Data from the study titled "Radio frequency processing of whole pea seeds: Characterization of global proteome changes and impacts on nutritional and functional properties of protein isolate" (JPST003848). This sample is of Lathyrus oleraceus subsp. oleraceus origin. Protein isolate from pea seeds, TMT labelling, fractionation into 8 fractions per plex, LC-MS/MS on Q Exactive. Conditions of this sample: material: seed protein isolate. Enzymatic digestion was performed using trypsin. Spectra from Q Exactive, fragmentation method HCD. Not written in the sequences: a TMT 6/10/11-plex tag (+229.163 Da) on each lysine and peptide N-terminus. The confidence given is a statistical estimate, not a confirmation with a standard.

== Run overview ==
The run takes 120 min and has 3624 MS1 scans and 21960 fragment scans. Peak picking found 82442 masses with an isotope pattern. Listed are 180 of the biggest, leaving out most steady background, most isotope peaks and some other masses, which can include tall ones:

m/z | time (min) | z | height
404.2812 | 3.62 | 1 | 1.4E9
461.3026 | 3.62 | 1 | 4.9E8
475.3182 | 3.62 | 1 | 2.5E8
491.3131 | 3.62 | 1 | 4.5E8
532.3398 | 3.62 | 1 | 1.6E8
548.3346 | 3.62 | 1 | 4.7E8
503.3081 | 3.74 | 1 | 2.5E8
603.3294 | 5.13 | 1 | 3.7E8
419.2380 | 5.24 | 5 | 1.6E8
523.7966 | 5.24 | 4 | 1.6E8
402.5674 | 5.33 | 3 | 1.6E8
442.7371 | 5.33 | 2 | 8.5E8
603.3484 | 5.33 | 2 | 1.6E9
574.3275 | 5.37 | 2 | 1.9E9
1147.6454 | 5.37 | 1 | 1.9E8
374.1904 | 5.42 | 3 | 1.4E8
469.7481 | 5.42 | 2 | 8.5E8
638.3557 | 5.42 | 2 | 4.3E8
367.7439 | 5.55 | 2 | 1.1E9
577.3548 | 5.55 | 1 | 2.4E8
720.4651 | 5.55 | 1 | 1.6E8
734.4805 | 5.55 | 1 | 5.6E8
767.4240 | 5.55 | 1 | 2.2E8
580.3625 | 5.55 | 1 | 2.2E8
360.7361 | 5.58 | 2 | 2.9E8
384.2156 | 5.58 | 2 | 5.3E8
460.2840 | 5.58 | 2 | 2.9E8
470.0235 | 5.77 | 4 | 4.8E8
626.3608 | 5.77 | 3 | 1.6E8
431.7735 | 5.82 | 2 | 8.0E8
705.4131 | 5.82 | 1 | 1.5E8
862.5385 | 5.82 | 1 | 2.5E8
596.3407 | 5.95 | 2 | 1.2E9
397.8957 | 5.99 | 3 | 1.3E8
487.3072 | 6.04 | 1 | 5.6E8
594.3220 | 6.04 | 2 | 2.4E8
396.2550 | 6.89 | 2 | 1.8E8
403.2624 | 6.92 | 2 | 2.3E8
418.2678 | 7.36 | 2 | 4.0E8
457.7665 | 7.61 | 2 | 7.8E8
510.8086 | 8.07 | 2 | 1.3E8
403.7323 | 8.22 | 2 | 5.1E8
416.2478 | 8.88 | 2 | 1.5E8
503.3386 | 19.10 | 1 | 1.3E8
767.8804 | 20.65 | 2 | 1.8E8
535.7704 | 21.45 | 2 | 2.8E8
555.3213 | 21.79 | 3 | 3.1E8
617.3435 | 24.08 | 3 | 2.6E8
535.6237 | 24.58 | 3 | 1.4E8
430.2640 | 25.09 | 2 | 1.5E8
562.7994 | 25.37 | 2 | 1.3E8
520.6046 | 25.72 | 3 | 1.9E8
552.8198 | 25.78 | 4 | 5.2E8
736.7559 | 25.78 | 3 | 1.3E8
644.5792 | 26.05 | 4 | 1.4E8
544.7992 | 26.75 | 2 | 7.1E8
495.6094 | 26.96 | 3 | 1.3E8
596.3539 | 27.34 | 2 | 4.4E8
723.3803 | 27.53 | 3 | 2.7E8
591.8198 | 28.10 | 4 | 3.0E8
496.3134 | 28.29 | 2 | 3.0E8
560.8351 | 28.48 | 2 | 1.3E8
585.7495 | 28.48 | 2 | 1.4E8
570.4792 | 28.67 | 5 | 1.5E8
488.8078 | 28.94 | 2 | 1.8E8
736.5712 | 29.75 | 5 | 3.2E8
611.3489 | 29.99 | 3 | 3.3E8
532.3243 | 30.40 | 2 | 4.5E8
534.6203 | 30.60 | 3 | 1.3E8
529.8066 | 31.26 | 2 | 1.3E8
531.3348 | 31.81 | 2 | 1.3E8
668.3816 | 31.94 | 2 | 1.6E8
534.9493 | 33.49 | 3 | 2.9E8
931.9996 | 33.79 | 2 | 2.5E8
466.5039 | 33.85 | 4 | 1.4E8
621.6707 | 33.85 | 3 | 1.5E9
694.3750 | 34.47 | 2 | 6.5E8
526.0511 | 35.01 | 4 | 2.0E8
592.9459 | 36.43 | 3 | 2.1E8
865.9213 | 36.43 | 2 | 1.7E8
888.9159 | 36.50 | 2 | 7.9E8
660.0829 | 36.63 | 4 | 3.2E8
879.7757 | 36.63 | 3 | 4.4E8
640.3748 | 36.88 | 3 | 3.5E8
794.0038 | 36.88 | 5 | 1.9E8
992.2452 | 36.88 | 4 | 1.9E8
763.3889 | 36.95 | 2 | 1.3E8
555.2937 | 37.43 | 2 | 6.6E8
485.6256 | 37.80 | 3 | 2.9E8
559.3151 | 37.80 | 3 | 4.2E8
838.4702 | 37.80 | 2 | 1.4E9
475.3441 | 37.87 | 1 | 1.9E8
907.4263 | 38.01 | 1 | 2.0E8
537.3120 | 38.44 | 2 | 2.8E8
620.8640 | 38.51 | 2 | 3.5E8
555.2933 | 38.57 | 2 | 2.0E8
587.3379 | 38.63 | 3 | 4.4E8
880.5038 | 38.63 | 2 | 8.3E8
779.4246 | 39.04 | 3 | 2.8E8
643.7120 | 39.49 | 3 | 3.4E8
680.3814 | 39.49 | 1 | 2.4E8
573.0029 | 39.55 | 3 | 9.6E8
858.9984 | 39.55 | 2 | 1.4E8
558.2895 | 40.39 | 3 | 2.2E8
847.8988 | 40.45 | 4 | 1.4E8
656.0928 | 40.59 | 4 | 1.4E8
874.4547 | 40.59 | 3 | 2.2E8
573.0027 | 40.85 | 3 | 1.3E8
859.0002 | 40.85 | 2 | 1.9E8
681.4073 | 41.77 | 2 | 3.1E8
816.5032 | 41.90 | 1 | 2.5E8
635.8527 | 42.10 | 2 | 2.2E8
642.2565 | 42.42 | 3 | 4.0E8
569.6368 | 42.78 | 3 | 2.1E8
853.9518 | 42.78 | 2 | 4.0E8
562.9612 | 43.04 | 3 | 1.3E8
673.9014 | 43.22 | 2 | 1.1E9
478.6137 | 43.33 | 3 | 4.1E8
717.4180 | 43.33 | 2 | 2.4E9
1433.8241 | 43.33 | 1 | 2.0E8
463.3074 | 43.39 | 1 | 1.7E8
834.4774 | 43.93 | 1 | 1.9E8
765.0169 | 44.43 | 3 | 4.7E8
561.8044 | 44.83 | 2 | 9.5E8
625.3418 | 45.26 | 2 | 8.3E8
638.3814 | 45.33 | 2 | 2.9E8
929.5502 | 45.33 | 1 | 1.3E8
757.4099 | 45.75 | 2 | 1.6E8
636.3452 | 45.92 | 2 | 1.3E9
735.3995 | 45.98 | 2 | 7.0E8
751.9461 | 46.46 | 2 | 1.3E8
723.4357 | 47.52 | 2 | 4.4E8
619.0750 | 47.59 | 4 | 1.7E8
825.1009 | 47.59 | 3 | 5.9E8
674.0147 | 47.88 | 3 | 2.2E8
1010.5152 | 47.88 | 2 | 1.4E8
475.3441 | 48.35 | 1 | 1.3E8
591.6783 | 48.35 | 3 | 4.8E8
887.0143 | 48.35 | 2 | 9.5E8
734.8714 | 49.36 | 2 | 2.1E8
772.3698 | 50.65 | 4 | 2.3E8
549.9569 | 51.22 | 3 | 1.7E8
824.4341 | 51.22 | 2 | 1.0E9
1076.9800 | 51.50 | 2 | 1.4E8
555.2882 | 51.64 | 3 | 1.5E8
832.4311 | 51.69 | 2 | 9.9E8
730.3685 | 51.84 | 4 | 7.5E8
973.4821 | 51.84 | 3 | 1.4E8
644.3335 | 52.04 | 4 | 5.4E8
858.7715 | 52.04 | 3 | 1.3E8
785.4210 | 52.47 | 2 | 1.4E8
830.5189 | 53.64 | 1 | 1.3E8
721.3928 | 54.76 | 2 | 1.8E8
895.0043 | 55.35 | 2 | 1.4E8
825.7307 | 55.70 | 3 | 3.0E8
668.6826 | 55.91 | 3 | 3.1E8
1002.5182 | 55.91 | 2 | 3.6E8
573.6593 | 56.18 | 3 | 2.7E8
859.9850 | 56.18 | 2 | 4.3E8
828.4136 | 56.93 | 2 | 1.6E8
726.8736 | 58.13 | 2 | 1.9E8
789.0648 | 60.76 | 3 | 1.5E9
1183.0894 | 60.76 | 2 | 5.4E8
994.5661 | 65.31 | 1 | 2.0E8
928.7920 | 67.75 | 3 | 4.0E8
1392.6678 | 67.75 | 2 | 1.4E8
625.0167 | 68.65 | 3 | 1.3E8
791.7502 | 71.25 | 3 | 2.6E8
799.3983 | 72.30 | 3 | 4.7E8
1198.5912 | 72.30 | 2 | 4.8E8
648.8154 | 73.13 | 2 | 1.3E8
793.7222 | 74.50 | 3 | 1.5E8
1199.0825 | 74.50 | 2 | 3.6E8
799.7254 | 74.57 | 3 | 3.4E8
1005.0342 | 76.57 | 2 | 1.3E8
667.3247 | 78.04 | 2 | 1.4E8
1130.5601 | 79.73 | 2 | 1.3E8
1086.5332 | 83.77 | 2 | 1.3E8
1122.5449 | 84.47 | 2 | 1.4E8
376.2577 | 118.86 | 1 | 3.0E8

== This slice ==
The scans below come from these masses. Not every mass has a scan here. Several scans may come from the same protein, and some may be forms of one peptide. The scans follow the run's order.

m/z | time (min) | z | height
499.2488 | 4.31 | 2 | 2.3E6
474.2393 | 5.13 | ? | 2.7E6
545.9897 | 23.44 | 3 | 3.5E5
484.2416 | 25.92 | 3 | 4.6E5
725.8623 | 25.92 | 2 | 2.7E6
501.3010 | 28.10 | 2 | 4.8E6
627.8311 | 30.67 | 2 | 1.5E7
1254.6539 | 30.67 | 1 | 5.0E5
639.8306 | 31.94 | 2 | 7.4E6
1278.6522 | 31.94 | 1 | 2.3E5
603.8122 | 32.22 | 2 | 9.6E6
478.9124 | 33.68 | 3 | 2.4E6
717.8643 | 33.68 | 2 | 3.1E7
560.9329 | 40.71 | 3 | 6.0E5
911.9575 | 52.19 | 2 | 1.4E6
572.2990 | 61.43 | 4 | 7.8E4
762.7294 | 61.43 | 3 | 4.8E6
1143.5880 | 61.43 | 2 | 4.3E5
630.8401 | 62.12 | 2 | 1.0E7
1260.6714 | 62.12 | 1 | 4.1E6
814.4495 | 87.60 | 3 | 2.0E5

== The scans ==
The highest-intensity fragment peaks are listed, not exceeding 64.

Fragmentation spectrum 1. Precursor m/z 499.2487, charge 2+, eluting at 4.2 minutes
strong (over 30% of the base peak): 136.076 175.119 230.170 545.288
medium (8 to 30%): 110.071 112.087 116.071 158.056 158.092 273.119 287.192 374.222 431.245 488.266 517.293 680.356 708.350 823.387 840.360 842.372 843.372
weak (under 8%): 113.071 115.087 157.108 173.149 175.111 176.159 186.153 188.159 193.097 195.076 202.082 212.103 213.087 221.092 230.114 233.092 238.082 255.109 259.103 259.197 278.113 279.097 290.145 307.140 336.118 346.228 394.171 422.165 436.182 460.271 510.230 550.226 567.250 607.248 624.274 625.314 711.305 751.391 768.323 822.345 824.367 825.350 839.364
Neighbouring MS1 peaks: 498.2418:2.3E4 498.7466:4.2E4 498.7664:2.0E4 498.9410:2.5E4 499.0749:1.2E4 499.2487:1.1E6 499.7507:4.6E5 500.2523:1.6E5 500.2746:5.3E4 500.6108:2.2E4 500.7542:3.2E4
Annotated peaks: {"y1 +R": 175.119, "y2 +D": 290.145, "y4 +GY": 510.230, "y5 +G": 567.250, "y6 +G": 624.274, "y7 +S": 711.305, "b1 +G": 287.192, "b2 +S": 374.222, "b3 +G": 431.245, "b4 +G": 488.266, "b5 +G": 545.288, "b6 +Y": 708.350, "y1-H2O": 157.108, "y1-NH3": 158.092, "y2-NH3": 273.119, "y3-NH3": 436.182, "y5-NH3": 550.226, "y6-NH3": 607.248, "a1": 259.197, "a2": 346.228, "a4": 460.271, "a5": 517.293, "a6": 680.356, "internal-GY-CO": 193.097, "internal-SGG": 202.082, "internal-GY": 221.092, "internal-SGGG": 259.103, "internal-GGY": 278.113, "internal-YD": 279.097, "internal-GYD": 336.118, "imm(R-NH3)": 112.087, "imm(Y)": 136.076, "whole tag": 230.170}
Best candidate: GSGGGYDR
Estimated confidence: secure
Close rivals: -

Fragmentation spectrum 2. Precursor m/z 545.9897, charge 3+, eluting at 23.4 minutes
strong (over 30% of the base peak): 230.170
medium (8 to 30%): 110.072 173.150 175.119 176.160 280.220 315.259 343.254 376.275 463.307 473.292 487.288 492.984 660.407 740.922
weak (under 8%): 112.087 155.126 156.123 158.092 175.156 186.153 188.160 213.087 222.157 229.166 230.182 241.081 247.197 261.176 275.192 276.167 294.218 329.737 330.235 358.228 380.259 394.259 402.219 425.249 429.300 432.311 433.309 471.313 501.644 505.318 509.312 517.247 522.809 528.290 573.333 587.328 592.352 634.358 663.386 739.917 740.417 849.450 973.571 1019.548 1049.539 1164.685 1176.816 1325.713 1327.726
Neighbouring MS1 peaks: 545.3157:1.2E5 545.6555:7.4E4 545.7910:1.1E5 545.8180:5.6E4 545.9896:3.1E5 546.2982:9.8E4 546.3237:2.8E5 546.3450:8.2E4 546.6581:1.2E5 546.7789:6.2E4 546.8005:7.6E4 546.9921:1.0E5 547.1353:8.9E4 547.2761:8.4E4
Annotated peaks: {"y1 +K": 376.275, "y2 +S": 463.307, "y3 +E": 592.352, "y4 +A": 663.386, "y6 +GE": 849.450, "y8 +AE": 1049.539, "b1 2+ +K": 294.218, "b2 2+ +A": 329.737, "b3 2+ +E": 394.259, "b5 +GE": 973.571, "b5 2+": 487.288, "b6 2+ +A": 522.809, "b7 2+ +E": 587.328, "whole tag": 230.170}
Best candidate: KAEGEAESK
Estimated confidence: secure
Close rivals: -

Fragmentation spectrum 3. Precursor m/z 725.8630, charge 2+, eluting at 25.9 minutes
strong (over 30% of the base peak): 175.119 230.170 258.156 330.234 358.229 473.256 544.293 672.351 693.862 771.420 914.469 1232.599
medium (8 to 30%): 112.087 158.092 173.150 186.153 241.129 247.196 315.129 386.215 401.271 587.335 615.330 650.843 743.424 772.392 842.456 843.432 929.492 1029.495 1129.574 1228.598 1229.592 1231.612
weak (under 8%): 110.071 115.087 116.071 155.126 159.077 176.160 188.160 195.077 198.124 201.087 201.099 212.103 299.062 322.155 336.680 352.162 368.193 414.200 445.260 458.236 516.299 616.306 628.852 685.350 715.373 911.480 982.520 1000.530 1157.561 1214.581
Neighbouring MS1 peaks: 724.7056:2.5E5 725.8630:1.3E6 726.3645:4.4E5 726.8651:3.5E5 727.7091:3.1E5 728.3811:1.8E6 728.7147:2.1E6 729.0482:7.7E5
Annotated peaks: {"y1 +R": 175.119, "y2 +M(ox)": 322.155, "b1 +Q": 358.229, "b2 +D": 473.256, "b3 +A": 544.293, "b4 +A": 615.330, "b5 +G": 672.351, "b6 +V": 771.420, "b7 +A": 842.456, "b8 +S": 929.492, "b9 +A": 1000.530, "b10 +E": 1129.574, "y1-NH3": 158.092, "y2-CH4SO": 258.156, "y4-CH4SO": 458.236, "y6-CH4SO": 616.306, "y7-CH4SO": 715.373, "y8-CH4SO": 772.392, "y9-CH4SO": 843.432, "y10-CH4SO": 914.469, "y11-CH4SO": 1029.495, "b8-H2O": 911.480, "b9-H2O": 982.520, "a1": 330.234, "a2": 445.260, "a3": 516.299, "a4": 587.335, "a6": 743.424, "prec-CH4SO 2+": 693.862, "internal-AS": 159.077, "internal-AE": 201.087, "internal-DAAG": 315.129, "imm(R-NH3)": 112.087, "whole tag": 230.170}
Best candidate: QDAAGVASAEM(ox)R
Estimated confidence: secure
Close rivals: -

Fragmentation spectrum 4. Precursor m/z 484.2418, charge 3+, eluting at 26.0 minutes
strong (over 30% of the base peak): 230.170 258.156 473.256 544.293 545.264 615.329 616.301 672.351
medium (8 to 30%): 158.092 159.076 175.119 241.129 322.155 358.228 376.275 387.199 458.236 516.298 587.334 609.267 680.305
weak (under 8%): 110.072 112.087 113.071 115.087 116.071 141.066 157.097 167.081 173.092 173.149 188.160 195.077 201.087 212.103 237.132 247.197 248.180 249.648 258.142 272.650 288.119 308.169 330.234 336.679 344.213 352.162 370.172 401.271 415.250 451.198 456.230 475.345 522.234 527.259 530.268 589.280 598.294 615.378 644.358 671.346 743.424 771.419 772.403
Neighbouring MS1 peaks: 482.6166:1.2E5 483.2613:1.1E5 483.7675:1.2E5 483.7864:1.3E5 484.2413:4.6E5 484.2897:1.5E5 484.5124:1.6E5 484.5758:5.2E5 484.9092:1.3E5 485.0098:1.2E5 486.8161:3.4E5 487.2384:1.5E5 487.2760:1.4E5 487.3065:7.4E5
The same neutral mass as scan 3, at another charge and at about the same time. The peaks in common include scan 3's b1, b2, b3, b4, b5, b6, y1 and y2.
Annotated peaks: {"y1 +R": 175.119, "y2 +M(ox)": 322.155, "y3 +E": 451.198, "y4 +A": 522.234, "y5 +S": 609.267, "y6 +A": 680.305, "b1 +Q": 358.228, "b2 +D": 473.256, "b3 +A": 544.293, "b4 +A": 615.329, "b5 +G": 672.351, "b6 +V": 771.419, "y1-NH3": 158.092, "y2-CH4SO": 258.156, "y3-CH4SO": 387.199, "y4-CH4SO": 458.236, "y5-CH4SO": 545.264, "y6-CH4SO": 616.301, "b2-NH3": 456.230, "a1": 330.234, "a3": 516.298, "a4": 587.334, "a5": 644.358, "a6": 743.424, "internal-AS-H2O": 141.066, "internal-GV": 157.097, "internal-AS": 159.076, "internal-AE-CO": 173.092, "internal-AE": 201.087, "internal-VAS": 258.142, "internal-SAE": 288.119, "imm(R-NH3)": 112.087, "whole tag": 230.170}
Best candidate: QDAAGVASAEM(ox)R
Estimated confidence: secure
Close rivals: -

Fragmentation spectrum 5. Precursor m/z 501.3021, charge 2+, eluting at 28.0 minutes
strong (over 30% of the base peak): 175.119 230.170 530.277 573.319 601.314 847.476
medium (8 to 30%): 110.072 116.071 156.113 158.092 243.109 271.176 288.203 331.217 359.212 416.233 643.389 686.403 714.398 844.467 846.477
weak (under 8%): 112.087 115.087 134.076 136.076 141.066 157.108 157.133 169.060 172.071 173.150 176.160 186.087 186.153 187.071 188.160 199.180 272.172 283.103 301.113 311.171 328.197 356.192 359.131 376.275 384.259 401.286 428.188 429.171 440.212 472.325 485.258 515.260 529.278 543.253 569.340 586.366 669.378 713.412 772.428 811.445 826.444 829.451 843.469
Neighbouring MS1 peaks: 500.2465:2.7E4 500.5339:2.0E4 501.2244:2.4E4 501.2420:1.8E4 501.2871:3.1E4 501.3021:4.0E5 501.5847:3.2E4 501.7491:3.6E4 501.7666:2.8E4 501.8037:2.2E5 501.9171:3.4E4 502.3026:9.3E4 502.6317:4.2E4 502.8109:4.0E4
Annotated peaks: {"y1 +R": 175.119, "y2 +I": 288.203, "y3 +I": 401.286, "y4 +A": 472.325, "y5 +N": 586.366, "y6 +G": 643.389, "b1 +E": 359.212, "b2 +G": 416.233, "b3 +N": 530.277, "b4 +A": 601.314, "b5 +I": 714.398, "y1-H2O": 157.108, "y1-NH3": 158.092, "y2-NH3": 271.176, "y3-NH3": 384.259, "y5-NH3": 569.340, "a1": 331.217, "a4": 573.319, "a5": 686.403, "internal-GN": 172.071, "internal-NA": 186.087, "internal-GNA": 243.109, "internal-GNAI": 356.192, "imm(R-NH3)": 112.087, "whole tag": 230.170}
Best candidate: EGNAIIR
Estimated confidence: secure
Close rivals: -

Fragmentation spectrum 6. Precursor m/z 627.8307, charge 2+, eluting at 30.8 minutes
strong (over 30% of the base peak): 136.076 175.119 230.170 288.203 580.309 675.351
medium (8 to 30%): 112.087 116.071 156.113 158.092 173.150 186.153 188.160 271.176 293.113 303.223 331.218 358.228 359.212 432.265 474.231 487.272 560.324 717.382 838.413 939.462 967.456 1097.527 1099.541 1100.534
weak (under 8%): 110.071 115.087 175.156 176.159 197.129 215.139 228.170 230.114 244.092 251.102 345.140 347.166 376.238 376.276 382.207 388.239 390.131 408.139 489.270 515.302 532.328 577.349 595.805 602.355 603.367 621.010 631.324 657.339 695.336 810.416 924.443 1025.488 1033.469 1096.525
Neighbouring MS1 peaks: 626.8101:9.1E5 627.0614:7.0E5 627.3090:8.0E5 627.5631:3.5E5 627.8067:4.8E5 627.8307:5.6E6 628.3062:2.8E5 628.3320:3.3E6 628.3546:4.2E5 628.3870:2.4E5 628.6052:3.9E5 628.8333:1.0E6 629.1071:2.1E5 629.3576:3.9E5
Annotated peaks: {"y1 +R": 175.119, "y2 +I": 288.203, "y4 +YE": 580.309, "y5 +D": 695.336, "y7 +TQ": 924.443, "b1 +T": 331.218, "b2 +T": 432.265, "b3 +Q": 560.324, "b4 +D": 675.351, "b5 +Y": 838.413, "b6 +E": 967.456, "y1-NH3": 158.092, "y2-NH3": 271.176, "b4-H2O": 657.339, "a1": 303.223, "a3": 532.328, "a5": 810.416, "a6": 939.462, "internal-TQ": 230.114, "internal-QD": 244.092, "internal-YE": 293.113, "internal-TQD": 345.140, "internal-DYE-H2O": 390.131, "internal-DYE": 408.139, "imm(R-NH3)": 112.087, "imm(Y)": 136.076, "whole tag": 230.170}
Best candidate: TTQDYEIR
Estimated confidence: secure
Close rivals: -

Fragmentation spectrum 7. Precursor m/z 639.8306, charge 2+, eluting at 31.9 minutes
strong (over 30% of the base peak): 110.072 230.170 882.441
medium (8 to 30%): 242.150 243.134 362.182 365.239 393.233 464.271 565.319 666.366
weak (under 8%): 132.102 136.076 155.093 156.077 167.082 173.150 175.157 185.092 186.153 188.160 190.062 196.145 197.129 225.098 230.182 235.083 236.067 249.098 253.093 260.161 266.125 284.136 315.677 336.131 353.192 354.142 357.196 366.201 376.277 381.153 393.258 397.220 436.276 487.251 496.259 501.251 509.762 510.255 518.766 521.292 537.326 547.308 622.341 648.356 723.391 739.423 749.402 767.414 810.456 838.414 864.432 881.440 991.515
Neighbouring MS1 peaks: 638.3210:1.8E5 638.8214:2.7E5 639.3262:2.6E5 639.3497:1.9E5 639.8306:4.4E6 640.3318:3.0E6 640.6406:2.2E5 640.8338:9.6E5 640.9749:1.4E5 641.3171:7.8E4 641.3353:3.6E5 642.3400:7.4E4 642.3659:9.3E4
Annotated peaks: {"y1 +L": 132.102, "y2 +Q": 260.161, "y3 +H": 397.220, "b1 +Y": 393.233, "b2 +A": 464.271, "b3 +T": 565.319, "b4 +T": 666.366, "b5 +T": 767.414, "b6 +D": 882.441, "b7 2+ +H": 510.255, "y2-H2O": 242.150, "y2-NH3": 243.134, "b3-H2O": 547.308, "b4-H2O": 648.356, "b5-H2O": 749.402, "b6-H2O": 864.432, "b7-H2O 2+": 501.251, "a1": 365.239, "a2": 436.276, "a3": 537.326, "a5": 739.423, "internal-DH-CO": 225.098, "internal-DH": 253.093, "internal-HQ": 266.125, "internal-TDH-H2O": 336.131, "internal-TDH": 354.142, "internal-DHQ": 381.153, "imm(H)": 110.072, "imm(Y)": 136.076, "whole tag": 230.170}
Best candidate: YATTTDHQL
Estimated confidence: secure
Close rivals: -

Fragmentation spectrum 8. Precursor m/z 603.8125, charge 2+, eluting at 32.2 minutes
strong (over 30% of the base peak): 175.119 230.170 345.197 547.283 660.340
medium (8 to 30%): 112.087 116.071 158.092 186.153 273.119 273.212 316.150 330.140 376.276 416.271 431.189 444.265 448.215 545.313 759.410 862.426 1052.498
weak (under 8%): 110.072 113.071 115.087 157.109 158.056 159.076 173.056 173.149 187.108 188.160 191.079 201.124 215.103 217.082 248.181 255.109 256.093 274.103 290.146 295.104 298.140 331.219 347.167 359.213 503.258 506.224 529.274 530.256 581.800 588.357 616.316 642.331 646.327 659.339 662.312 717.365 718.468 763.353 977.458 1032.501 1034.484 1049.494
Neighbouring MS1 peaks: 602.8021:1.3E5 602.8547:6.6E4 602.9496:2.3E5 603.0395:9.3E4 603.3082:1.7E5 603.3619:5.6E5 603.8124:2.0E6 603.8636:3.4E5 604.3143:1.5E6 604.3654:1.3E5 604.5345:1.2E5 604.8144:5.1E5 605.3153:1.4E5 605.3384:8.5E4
Annotated peaks: {"y1 +R": 175.119, "y2 +D": 290.146, "y3 +G": 347.167, "y4 +T": 448.215, "y5 +V": 547.283, "y6 +D": 662.312, "y7 +T": 763.353, "y8 +V": 862.426, "b1 +D": 345.197, "b2 +V": 444.265, "b3 +T": 545.313, "b4 +D": 660.340, "b5 +V": 759.410, "b8 +TGD": 1032.501, "y1-H2O": 157.109, "y1-NH3": 158.092, "y2-NH3": 273.119, "y3-NH3": 330.140, "y4-NH3": 431.189, "y5-H2O": 529.274, "y5-NH3": 530.256, "b4-H2O": 642.331, "a2": 416.271, "internal-TG": 159.076, "internal-GD": 173.056, "internal-DV-CO": 187.108, "internal-VT": 201.124, "internal-DV": 215.103, "internal-TD": 217.082, "internal-TGD-H2O": 256.093, "internal-TGD": 274.103, "internal-VTD-H2O": 298.140, "internal-VTD": 316.150, "imm(R-NH3)": 112.087, "whole tag": 230.170}
Best candidate: DVTDVTGDR
Estimated confidence: secure
Close rivals: -

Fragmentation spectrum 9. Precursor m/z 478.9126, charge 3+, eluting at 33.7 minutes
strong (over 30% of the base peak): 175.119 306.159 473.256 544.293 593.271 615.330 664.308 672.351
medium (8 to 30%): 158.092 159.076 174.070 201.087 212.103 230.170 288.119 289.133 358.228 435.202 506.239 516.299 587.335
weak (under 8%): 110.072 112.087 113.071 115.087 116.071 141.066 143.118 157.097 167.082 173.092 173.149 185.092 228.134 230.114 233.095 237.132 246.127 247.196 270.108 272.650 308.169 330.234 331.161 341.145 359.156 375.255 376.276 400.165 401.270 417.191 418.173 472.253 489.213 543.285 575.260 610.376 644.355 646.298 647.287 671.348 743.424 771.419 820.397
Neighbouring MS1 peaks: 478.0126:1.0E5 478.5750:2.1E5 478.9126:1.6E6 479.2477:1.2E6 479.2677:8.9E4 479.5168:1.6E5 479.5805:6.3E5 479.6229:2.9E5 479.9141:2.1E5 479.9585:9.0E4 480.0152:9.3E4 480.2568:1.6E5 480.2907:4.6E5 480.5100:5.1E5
Against scan 4, this peptide measures about 15.99 Da lighter. The peaks in common include that scan's b1, b2, b3, b4, b5, b6 and y1. Shifted by that mass: that scan's y2 to 306.159, y3 to 435.202, y4 to 506.239, y5 to 593.271, y6 to 664.308.
Annotated peaks: {"y1 +R": 175.119, "y2 +M": 306.159, "y3 +E": 435.202, "y4 +A": 506.239, "y5 +S": 593.271, "y6 +A": 664.308, "y8 +GV": 820.397, "b1 +Q": 358.228, "b2 +D": 473.256, "b3 +A": 544.293, "b4 +A": 615.330, "b5 +G": 672.351, "b6 +V": 771.419, "y1-NH3": 158.092, "y2-NH3": 289.133, "y3-H2O": 417.191, "y3-NH3": 418.173, "y4-NH3": 489.213, "y5-H2O": 575.260, "y6-H2O": 646.298, "y6-NH3": 647.287, "a1": 330.234, "a3": 516.299, "a4": 587.335, "a5": 644.355, "a6": 743.424, "internal-AS-H2O": 141.066, "internal-GV": 157.097, "internal-AS": 159.076, "internal-AE-CO": 173.092, "internal-AE": 201.087, "internal-ASA-H2O": 212.103, "internal-AGV": 228.134, "internal-ASA": 230.114, "internal-SAE-H2O": 270.108, "internal-SAE": 288.119, "internal-ASAE": 359.156, "imm(R-NH3)": 112.087, "whole tag": 230.170}
Best candidate: QDAAGVASAEMR
Estimated confidence: secure
Close rivals: -

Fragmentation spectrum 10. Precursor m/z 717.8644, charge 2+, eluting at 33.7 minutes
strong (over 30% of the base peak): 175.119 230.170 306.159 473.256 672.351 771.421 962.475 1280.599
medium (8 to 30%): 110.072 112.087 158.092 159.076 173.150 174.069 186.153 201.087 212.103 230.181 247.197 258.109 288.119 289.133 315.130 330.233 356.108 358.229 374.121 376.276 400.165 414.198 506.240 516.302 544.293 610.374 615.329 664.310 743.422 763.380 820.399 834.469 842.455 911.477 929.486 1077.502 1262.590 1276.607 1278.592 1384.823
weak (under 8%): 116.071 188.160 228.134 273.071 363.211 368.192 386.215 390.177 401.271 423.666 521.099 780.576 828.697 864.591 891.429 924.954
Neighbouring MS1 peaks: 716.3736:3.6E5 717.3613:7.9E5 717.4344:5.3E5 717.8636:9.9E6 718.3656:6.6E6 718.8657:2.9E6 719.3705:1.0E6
Same neutral mass as scan 9, in a different charge state and at about the same time. Shared peaks include scan 9's b4, b5, b6, y1, y2, y4, y6 and y8.
Annotated peaks: {"y1 +R": 175.119, "y2 +M": 306.159, "y4 +AE": 506.240, "y6 +AS": 664.310, "y7 +V": 763.380, "y8 +G": 820.399, "y9 +A": 891.429, "y10 +A": 962.475, "y11 +D": 1077.502, "b1 +Q": 358.229, "b2 +D": 473.256, "b3 +A": 544.293, "b4 +A": 615.329, "b5 +G": 672.351, "b6 +V": 771.421, "b7 +A": 842.455, "b8 +S": 929.486, "y1-NH3": 158.092, "y2-NH3": 289.133, "b8-H2O": 911.477, "a1": 330.233, "a3": 516.302, "a6": 743.422, "internal-AS": 159.076, "internal-AE": 201.087, "internal-AGV": 228.134, "internal-DAA": 258.109, "internal-SAE": 288.119, "internal-DAAG": 315.130, "imm(R-NH3)": 112.087, "whole tag": 230.170}
Best candidate: QDAAGVASAEMR
Estimated confidence: secure
Close rivals: -

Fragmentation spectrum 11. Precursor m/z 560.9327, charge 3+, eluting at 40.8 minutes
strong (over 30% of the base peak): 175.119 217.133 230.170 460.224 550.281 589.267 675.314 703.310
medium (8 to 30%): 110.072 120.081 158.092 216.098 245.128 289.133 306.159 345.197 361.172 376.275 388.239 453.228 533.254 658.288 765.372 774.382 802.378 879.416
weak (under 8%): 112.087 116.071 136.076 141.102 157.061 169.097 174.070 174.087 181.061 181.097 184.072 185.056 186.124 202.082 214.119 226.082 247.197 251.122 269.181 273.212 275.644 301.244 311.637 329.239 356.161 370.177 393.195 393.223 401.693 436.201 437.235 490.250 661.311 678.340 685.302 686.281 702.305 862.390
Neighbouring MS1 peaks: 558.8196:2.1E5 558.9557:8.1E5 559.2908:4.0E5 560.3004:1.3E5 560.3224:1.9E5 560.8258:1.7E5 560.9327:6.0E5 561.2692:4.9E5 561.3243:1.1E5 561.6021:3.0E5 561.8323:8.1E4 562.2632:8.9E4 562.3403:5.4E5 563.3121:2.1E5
Annotated peaks: {"y1 +R": 175.119, "y2 +M": 306.159, "y3 +F": 453.228, "y4 +P": 550.281, "y4 2+": 275.644, "y5 +Q": 678.340, "y6 +S": 765.372, "y7 +N": 879.416, "b1 +D": 345.197, "b2 +D": 460.224, "b3 +E": 589.267, "b4 +N": 703.310, "b5 +V": 802.378, "y1-NH3": 158.092, "y2-NH3": 289.133, "y3-NH3": 436.201, "y4-NH3": 533.254, "y5-NH3": 661.311, "y7-NH3": 862.390, "b4-H2O": 685.302, "b4-NH3": 686.281, "a4": 675.314, "a5": 774.382, "internal-NS-CO": 174.087, "internal-NS-H2O": 184.072, "internal-NV-CO": 186.124, "internal-NS": 202.082, "internal-NV": 214.119, "internal-SQ": 216.098, "internal-PF-CO": 217.133, "internal-PF": 245.128, "imm(R-NH3)": 112.087, "imm(F)": 120.081, "whole tag": 230.170}
Best candidate: DDENVNSQPFMR
Estimated confidence: secure
Close rivals: -

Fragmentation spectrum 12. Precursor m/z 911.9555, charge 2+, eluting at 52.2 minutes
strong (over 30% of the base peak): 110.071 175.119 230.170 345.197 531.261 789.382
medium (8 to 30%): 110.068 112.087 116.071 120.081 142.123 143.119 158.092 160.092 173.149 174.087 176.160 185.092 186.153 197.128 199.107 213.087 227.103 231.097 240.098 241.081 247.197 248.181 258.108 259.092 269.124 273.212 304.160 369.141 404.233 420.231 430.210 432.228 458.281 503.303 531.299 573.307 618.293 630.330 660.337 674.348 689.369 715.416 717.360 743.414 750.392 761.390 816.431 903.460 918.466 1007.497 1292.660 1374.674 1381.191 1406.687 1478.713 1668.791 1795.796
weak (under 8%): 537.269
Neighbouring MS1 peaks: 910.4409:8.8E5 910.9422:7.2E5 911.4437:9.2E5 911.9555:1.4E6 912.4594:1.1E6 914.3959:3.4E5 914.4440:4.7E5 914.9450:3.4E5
Annotated peaks: {"y1 +R": 175.119, "y7": 750.392, "y9 +QE": 1007.497, "y12 +SVV": 1292.660, "y14 +AD": 1478.713, "b1 +D": 345.197, "b3 +AD": 531.261, "b4 +S": 618.293, "b5 +V": 717.360, "b6 +V": 816.431, "y1-NH3": 158.092, "a5": 689.369, "internal-EGA-H2O": 240.098, "internal-EGA": 258.108, "imm(R-NH3)": 112.087, "imm(F)": 120.081, "whole tag": 230.170}
Best candidate: DADSVVQEGAQFATR
Estimated confidence: uncertain
Close rivals: -

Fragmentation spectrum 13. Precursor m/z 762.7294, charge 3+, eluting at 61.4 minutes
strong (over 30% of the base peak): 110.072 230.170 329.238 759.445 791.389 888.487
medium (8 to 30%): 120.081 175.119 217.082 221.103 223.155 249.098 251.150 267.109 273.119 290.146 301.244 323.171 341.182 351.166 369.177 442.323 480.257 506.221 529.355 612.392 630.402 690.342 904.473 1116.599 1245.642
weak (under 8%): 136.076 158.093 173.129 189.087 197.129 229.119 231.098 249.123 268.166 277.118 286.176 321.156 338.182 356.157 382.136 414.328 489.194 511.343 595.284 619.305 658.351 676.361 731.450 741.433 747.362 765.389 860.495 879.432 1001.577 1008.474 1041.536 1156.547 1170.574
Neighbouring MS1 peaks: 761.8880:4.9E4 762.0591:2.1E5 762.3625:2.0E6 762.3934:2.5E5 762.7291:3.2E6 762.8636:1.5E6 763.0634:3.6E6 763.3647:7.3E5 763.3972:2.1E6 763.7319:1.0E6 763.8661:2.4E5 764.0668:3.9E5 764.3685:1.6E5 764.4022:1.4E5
Annotated peaks: {"y2 +RD": 290.146, "y4 +SE": 506.221, "y5 +I": 619.305, "y6 +A": 690.342, "y7 +T": 791.389, "y8 +L": 904.473, "y9 +H": 1041.536, "y10 +E": 1170.574, "b1 +V": 329.238, "b2 +L": 442.323, "b3 +S": 529.355, "b4 +T": 630.402, "b5 +E": 759.445, "b6 +E": 888.487, "b7 +I": 1001.577, "b8 +D": 1116.599, "b9 +E": 1245.642, "y2-NH3": 273.119, "y4-NH3": 489.194, "b3-H2O": 511.343, "b4-H2O": 612.392, "b5-H2O": 741.433, "a1": 301.244, "a2": 414.328, "a5": 731.450, "a6": 860.495, "internal-ST": 189.087, "internal-SE": 217.082, "internal-HL-CO": 223.155, "internal-ID": 229.119, "internal-TE": 231.098, "internal-EH-H2O": 249.098, "internal-HL": 251.150, "internal-EH": 267.109, "internal-LTA-H2O": 268.166, "internal-LTA": 286.176, "internal-DEH": 382.136, "imm(H)": 110.072, "whole tag": 230.170}
Best candidate: VLSTEEIDEHLTAISERD
Estimated confidence: secure
Close rivals: -

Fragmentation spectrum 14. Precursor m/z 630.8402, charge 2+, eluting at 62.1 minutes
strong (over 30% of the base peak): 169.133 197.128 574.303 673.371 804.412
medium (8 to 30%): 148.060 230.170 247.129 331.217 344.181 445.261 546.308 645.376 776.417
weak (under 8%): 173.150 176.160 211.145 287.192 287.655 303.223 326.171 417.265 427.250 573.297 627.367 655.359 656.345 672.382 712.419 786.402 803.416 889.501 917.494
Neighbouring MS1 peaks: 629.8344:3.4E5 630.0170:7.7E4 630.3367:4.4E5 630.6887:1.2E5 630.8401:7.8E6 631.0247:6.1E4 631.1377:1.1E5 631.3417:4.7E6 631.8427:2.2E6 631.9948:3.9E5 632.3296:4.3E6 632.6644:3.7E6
Annotated peaks: {"y1 +E": 148.060, "y2 +V": 247.129, "y3 +P": 344.181, "b1 +T": 331.217, "b2 +N": 445.261, "b3 +E": 574.303, "b4 +V": 673.371, "b5 +M": 804.412, "b6 +I": 917.494, "y3-H2O": 326.171, "b2-H2O": 427.250, "b4-H2O": 655.359, "b4-NH3": 656.345, "b5-H2O": 786.402, "a1": 303.223, "a2": 417.265, "a3": 546.308, "a4": 645.376, "a5": 776.417, "a6": 889.501, "internal-PV-CO": 169.133, "internal-PV": 197.128, "internal-IP": 211.145, "whole tag": 230.170}
Best candidate: TNEVMIPVE
Estimated confidence: secure
Close rivals: -

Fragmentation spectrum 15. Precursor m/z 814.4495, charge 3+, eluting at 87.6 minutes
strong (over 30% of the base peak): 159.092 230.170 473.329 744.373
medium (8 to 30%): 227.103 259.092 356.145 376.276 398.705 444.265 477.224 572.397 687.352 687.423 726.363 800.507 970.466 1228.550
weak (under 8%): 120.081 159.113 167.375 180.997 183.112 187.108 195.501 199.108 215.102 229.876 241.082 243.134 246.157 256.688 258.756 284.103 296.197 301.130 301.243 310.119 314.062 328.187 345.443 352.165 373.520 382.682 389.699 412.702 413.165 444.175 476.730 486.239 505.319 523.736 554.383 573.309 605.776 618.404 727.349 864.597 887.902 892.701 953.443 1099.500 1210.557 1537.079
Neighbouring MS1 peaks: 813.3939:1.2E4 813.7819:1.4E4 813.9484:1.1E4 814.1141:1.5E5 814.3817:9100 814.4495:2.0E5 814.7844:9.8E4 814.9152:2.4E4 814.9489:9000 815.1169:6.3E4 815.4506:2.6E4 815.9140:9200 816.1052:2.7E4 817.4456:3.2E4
Annotated peaks: {"y1 +K": 376.276, "y2 +P": 473.329, "y3 +V": 572.397, "y4 +D": 687.423, "y5 +L": 800.507, "b2 +VD": 444.265, "b3 +E": 573.309, "b4 +N": 687.352, "b5 +G": 744.373, "b7 +PE": 970.466, "b9 +EE": 1228.550, "y3-H2O": 554.383, "b5-H2O": 726.363, "b5-NH3": 727.349, "b7-NH3": 953.443, "a1": 301.243, "internal-SV-CO": 159.113, "internal-SV": 187.108, "internal-PE-CO": 199.108, "internal-DV": 215.102, "internal-PE": 227.103, "internal-EE-H2O": 241.082, "internal-EI": 243.134, "internal-EE": 259.092, "internal-VLD": 328.187, "internal-PEE": 356.145, "internal-GPEE": 413.165, "whole tag": 230.170}
Best candidate: VDENGPEEEILSVLDVPK via the M+1 peak
Estimated confidence: secure
Close rivals: -

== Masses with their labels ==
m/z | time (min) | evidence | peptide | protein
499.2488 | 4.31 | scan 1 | GSGGGYDR | Proteasome subunit alpha type (A0A9D5BKT1)
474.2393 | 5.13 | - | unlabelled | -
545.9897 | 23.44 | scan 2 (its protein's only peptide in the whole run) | KAEGEAESK | Protein hir2 (A0A9D5BG96) (rests on one peptide)
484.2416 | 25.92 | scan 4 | QDAAGVASAEM(ox)R | SMP domain-containing protein (A0A9D4WHP1)
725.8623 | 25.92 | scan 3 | QDAAGVASAEM(ox)R | SMP domain-containing protein (A0A9D4WHP1)
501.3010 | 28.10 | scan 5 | EGNAIIR | rbcL
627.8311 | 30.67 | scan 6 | TTQDYEIR | SOUL heme-binding family protein (A0A9D4VYD1)
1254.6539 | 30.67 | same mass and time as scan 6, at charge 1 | TTQDYEIR | SOUL heme-binding family protein (A0A9D4VYD1)
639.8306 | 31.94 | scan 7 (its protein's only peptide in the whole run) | YATTTDHQL | Isocitrate lyase (A0A9D4Y472) (rests on one peptide)
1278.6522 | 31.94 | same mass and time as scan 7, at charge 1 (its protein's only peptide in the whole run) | YATTTDHQL | Isocitrate lyase (A0A9D4Y472) (rests on one peptide)
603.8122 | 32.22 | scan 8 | DVTDVTGDR | SMP domain-containing protein (A0A9D4WHP1)
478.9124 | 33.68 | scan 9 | QDAAGVASAEMR | SMP domain-containing protein (A0A9D4WHP1)
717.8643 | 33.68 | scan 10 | QDAAGVASAEMR | SMP domain-containing protein (A0A9D4WHP1)
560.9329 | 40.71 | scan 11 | DDENVNSQPFMR | rbcL
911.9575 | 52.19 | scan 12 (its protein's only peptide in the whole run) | DADSVVQEGAQFATR (uncertain) | galactinol--sucrose galactosyltransferase (A0A9D5A611), if the peptide is right (rests on one peptide)
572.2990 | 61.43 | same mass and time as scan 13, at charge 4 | VLSTEEIDEHLTAISERD | Proteasome subunit alpha type (A0A9D5BKT1)
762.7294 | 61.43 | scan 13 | VLSTEEIDEHLTAISERD | Proteasome subunit alpha type (A0A9D5BKT1)
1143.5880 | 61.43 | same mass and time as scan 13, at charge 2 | VLSTEEIDEHLTAISERD | Proteasome subunit alpha type (A0A9D5BKT1)
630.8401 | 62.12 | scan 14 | TNEVMIPVE | SOUL heme-binding family protein (A0A9D4VYD1)
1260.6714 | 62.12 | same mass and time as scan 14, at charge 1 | TNEVMIPVE | SOUL heme-binding family protein (A0A9D4VYD1)
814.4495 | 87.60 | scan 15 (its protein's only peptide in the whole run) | VDENGPEEEILSVLDVPK via the M+1 peak | 3'-5' exonuclease (A0A9D4W1Q4) (rests on one peptide)

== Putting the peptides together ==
- Scans 1 and 13: 2 peptides of Proteasome subunit alpha type (KIW84_013565, A0A9D5BKT1). These scans cover residues 4-11 and 229-246 of its 246 residues.
- Scans 3, 4, 8, 9 and 10: 2 peptides of SMP domain-containing protein (KIW84_065611, A0A9D4WHP1). These scans cover residues 77-85 and 218-229 of its 259 residues.
- Scans 5 and 11: 2 peptides of Ribulose bisphosphate carboxylase large chain (rbcL, P04717). These scans cover residues 202-213 and 440-446 of its 475 residues.
- Scans 6 and 14: 2 peptides of SOUL heme-binding family protein (KIW84_076631, A0A9D4VYD1). These scans cover residues 50-57 and 219-227 of its 227 residues.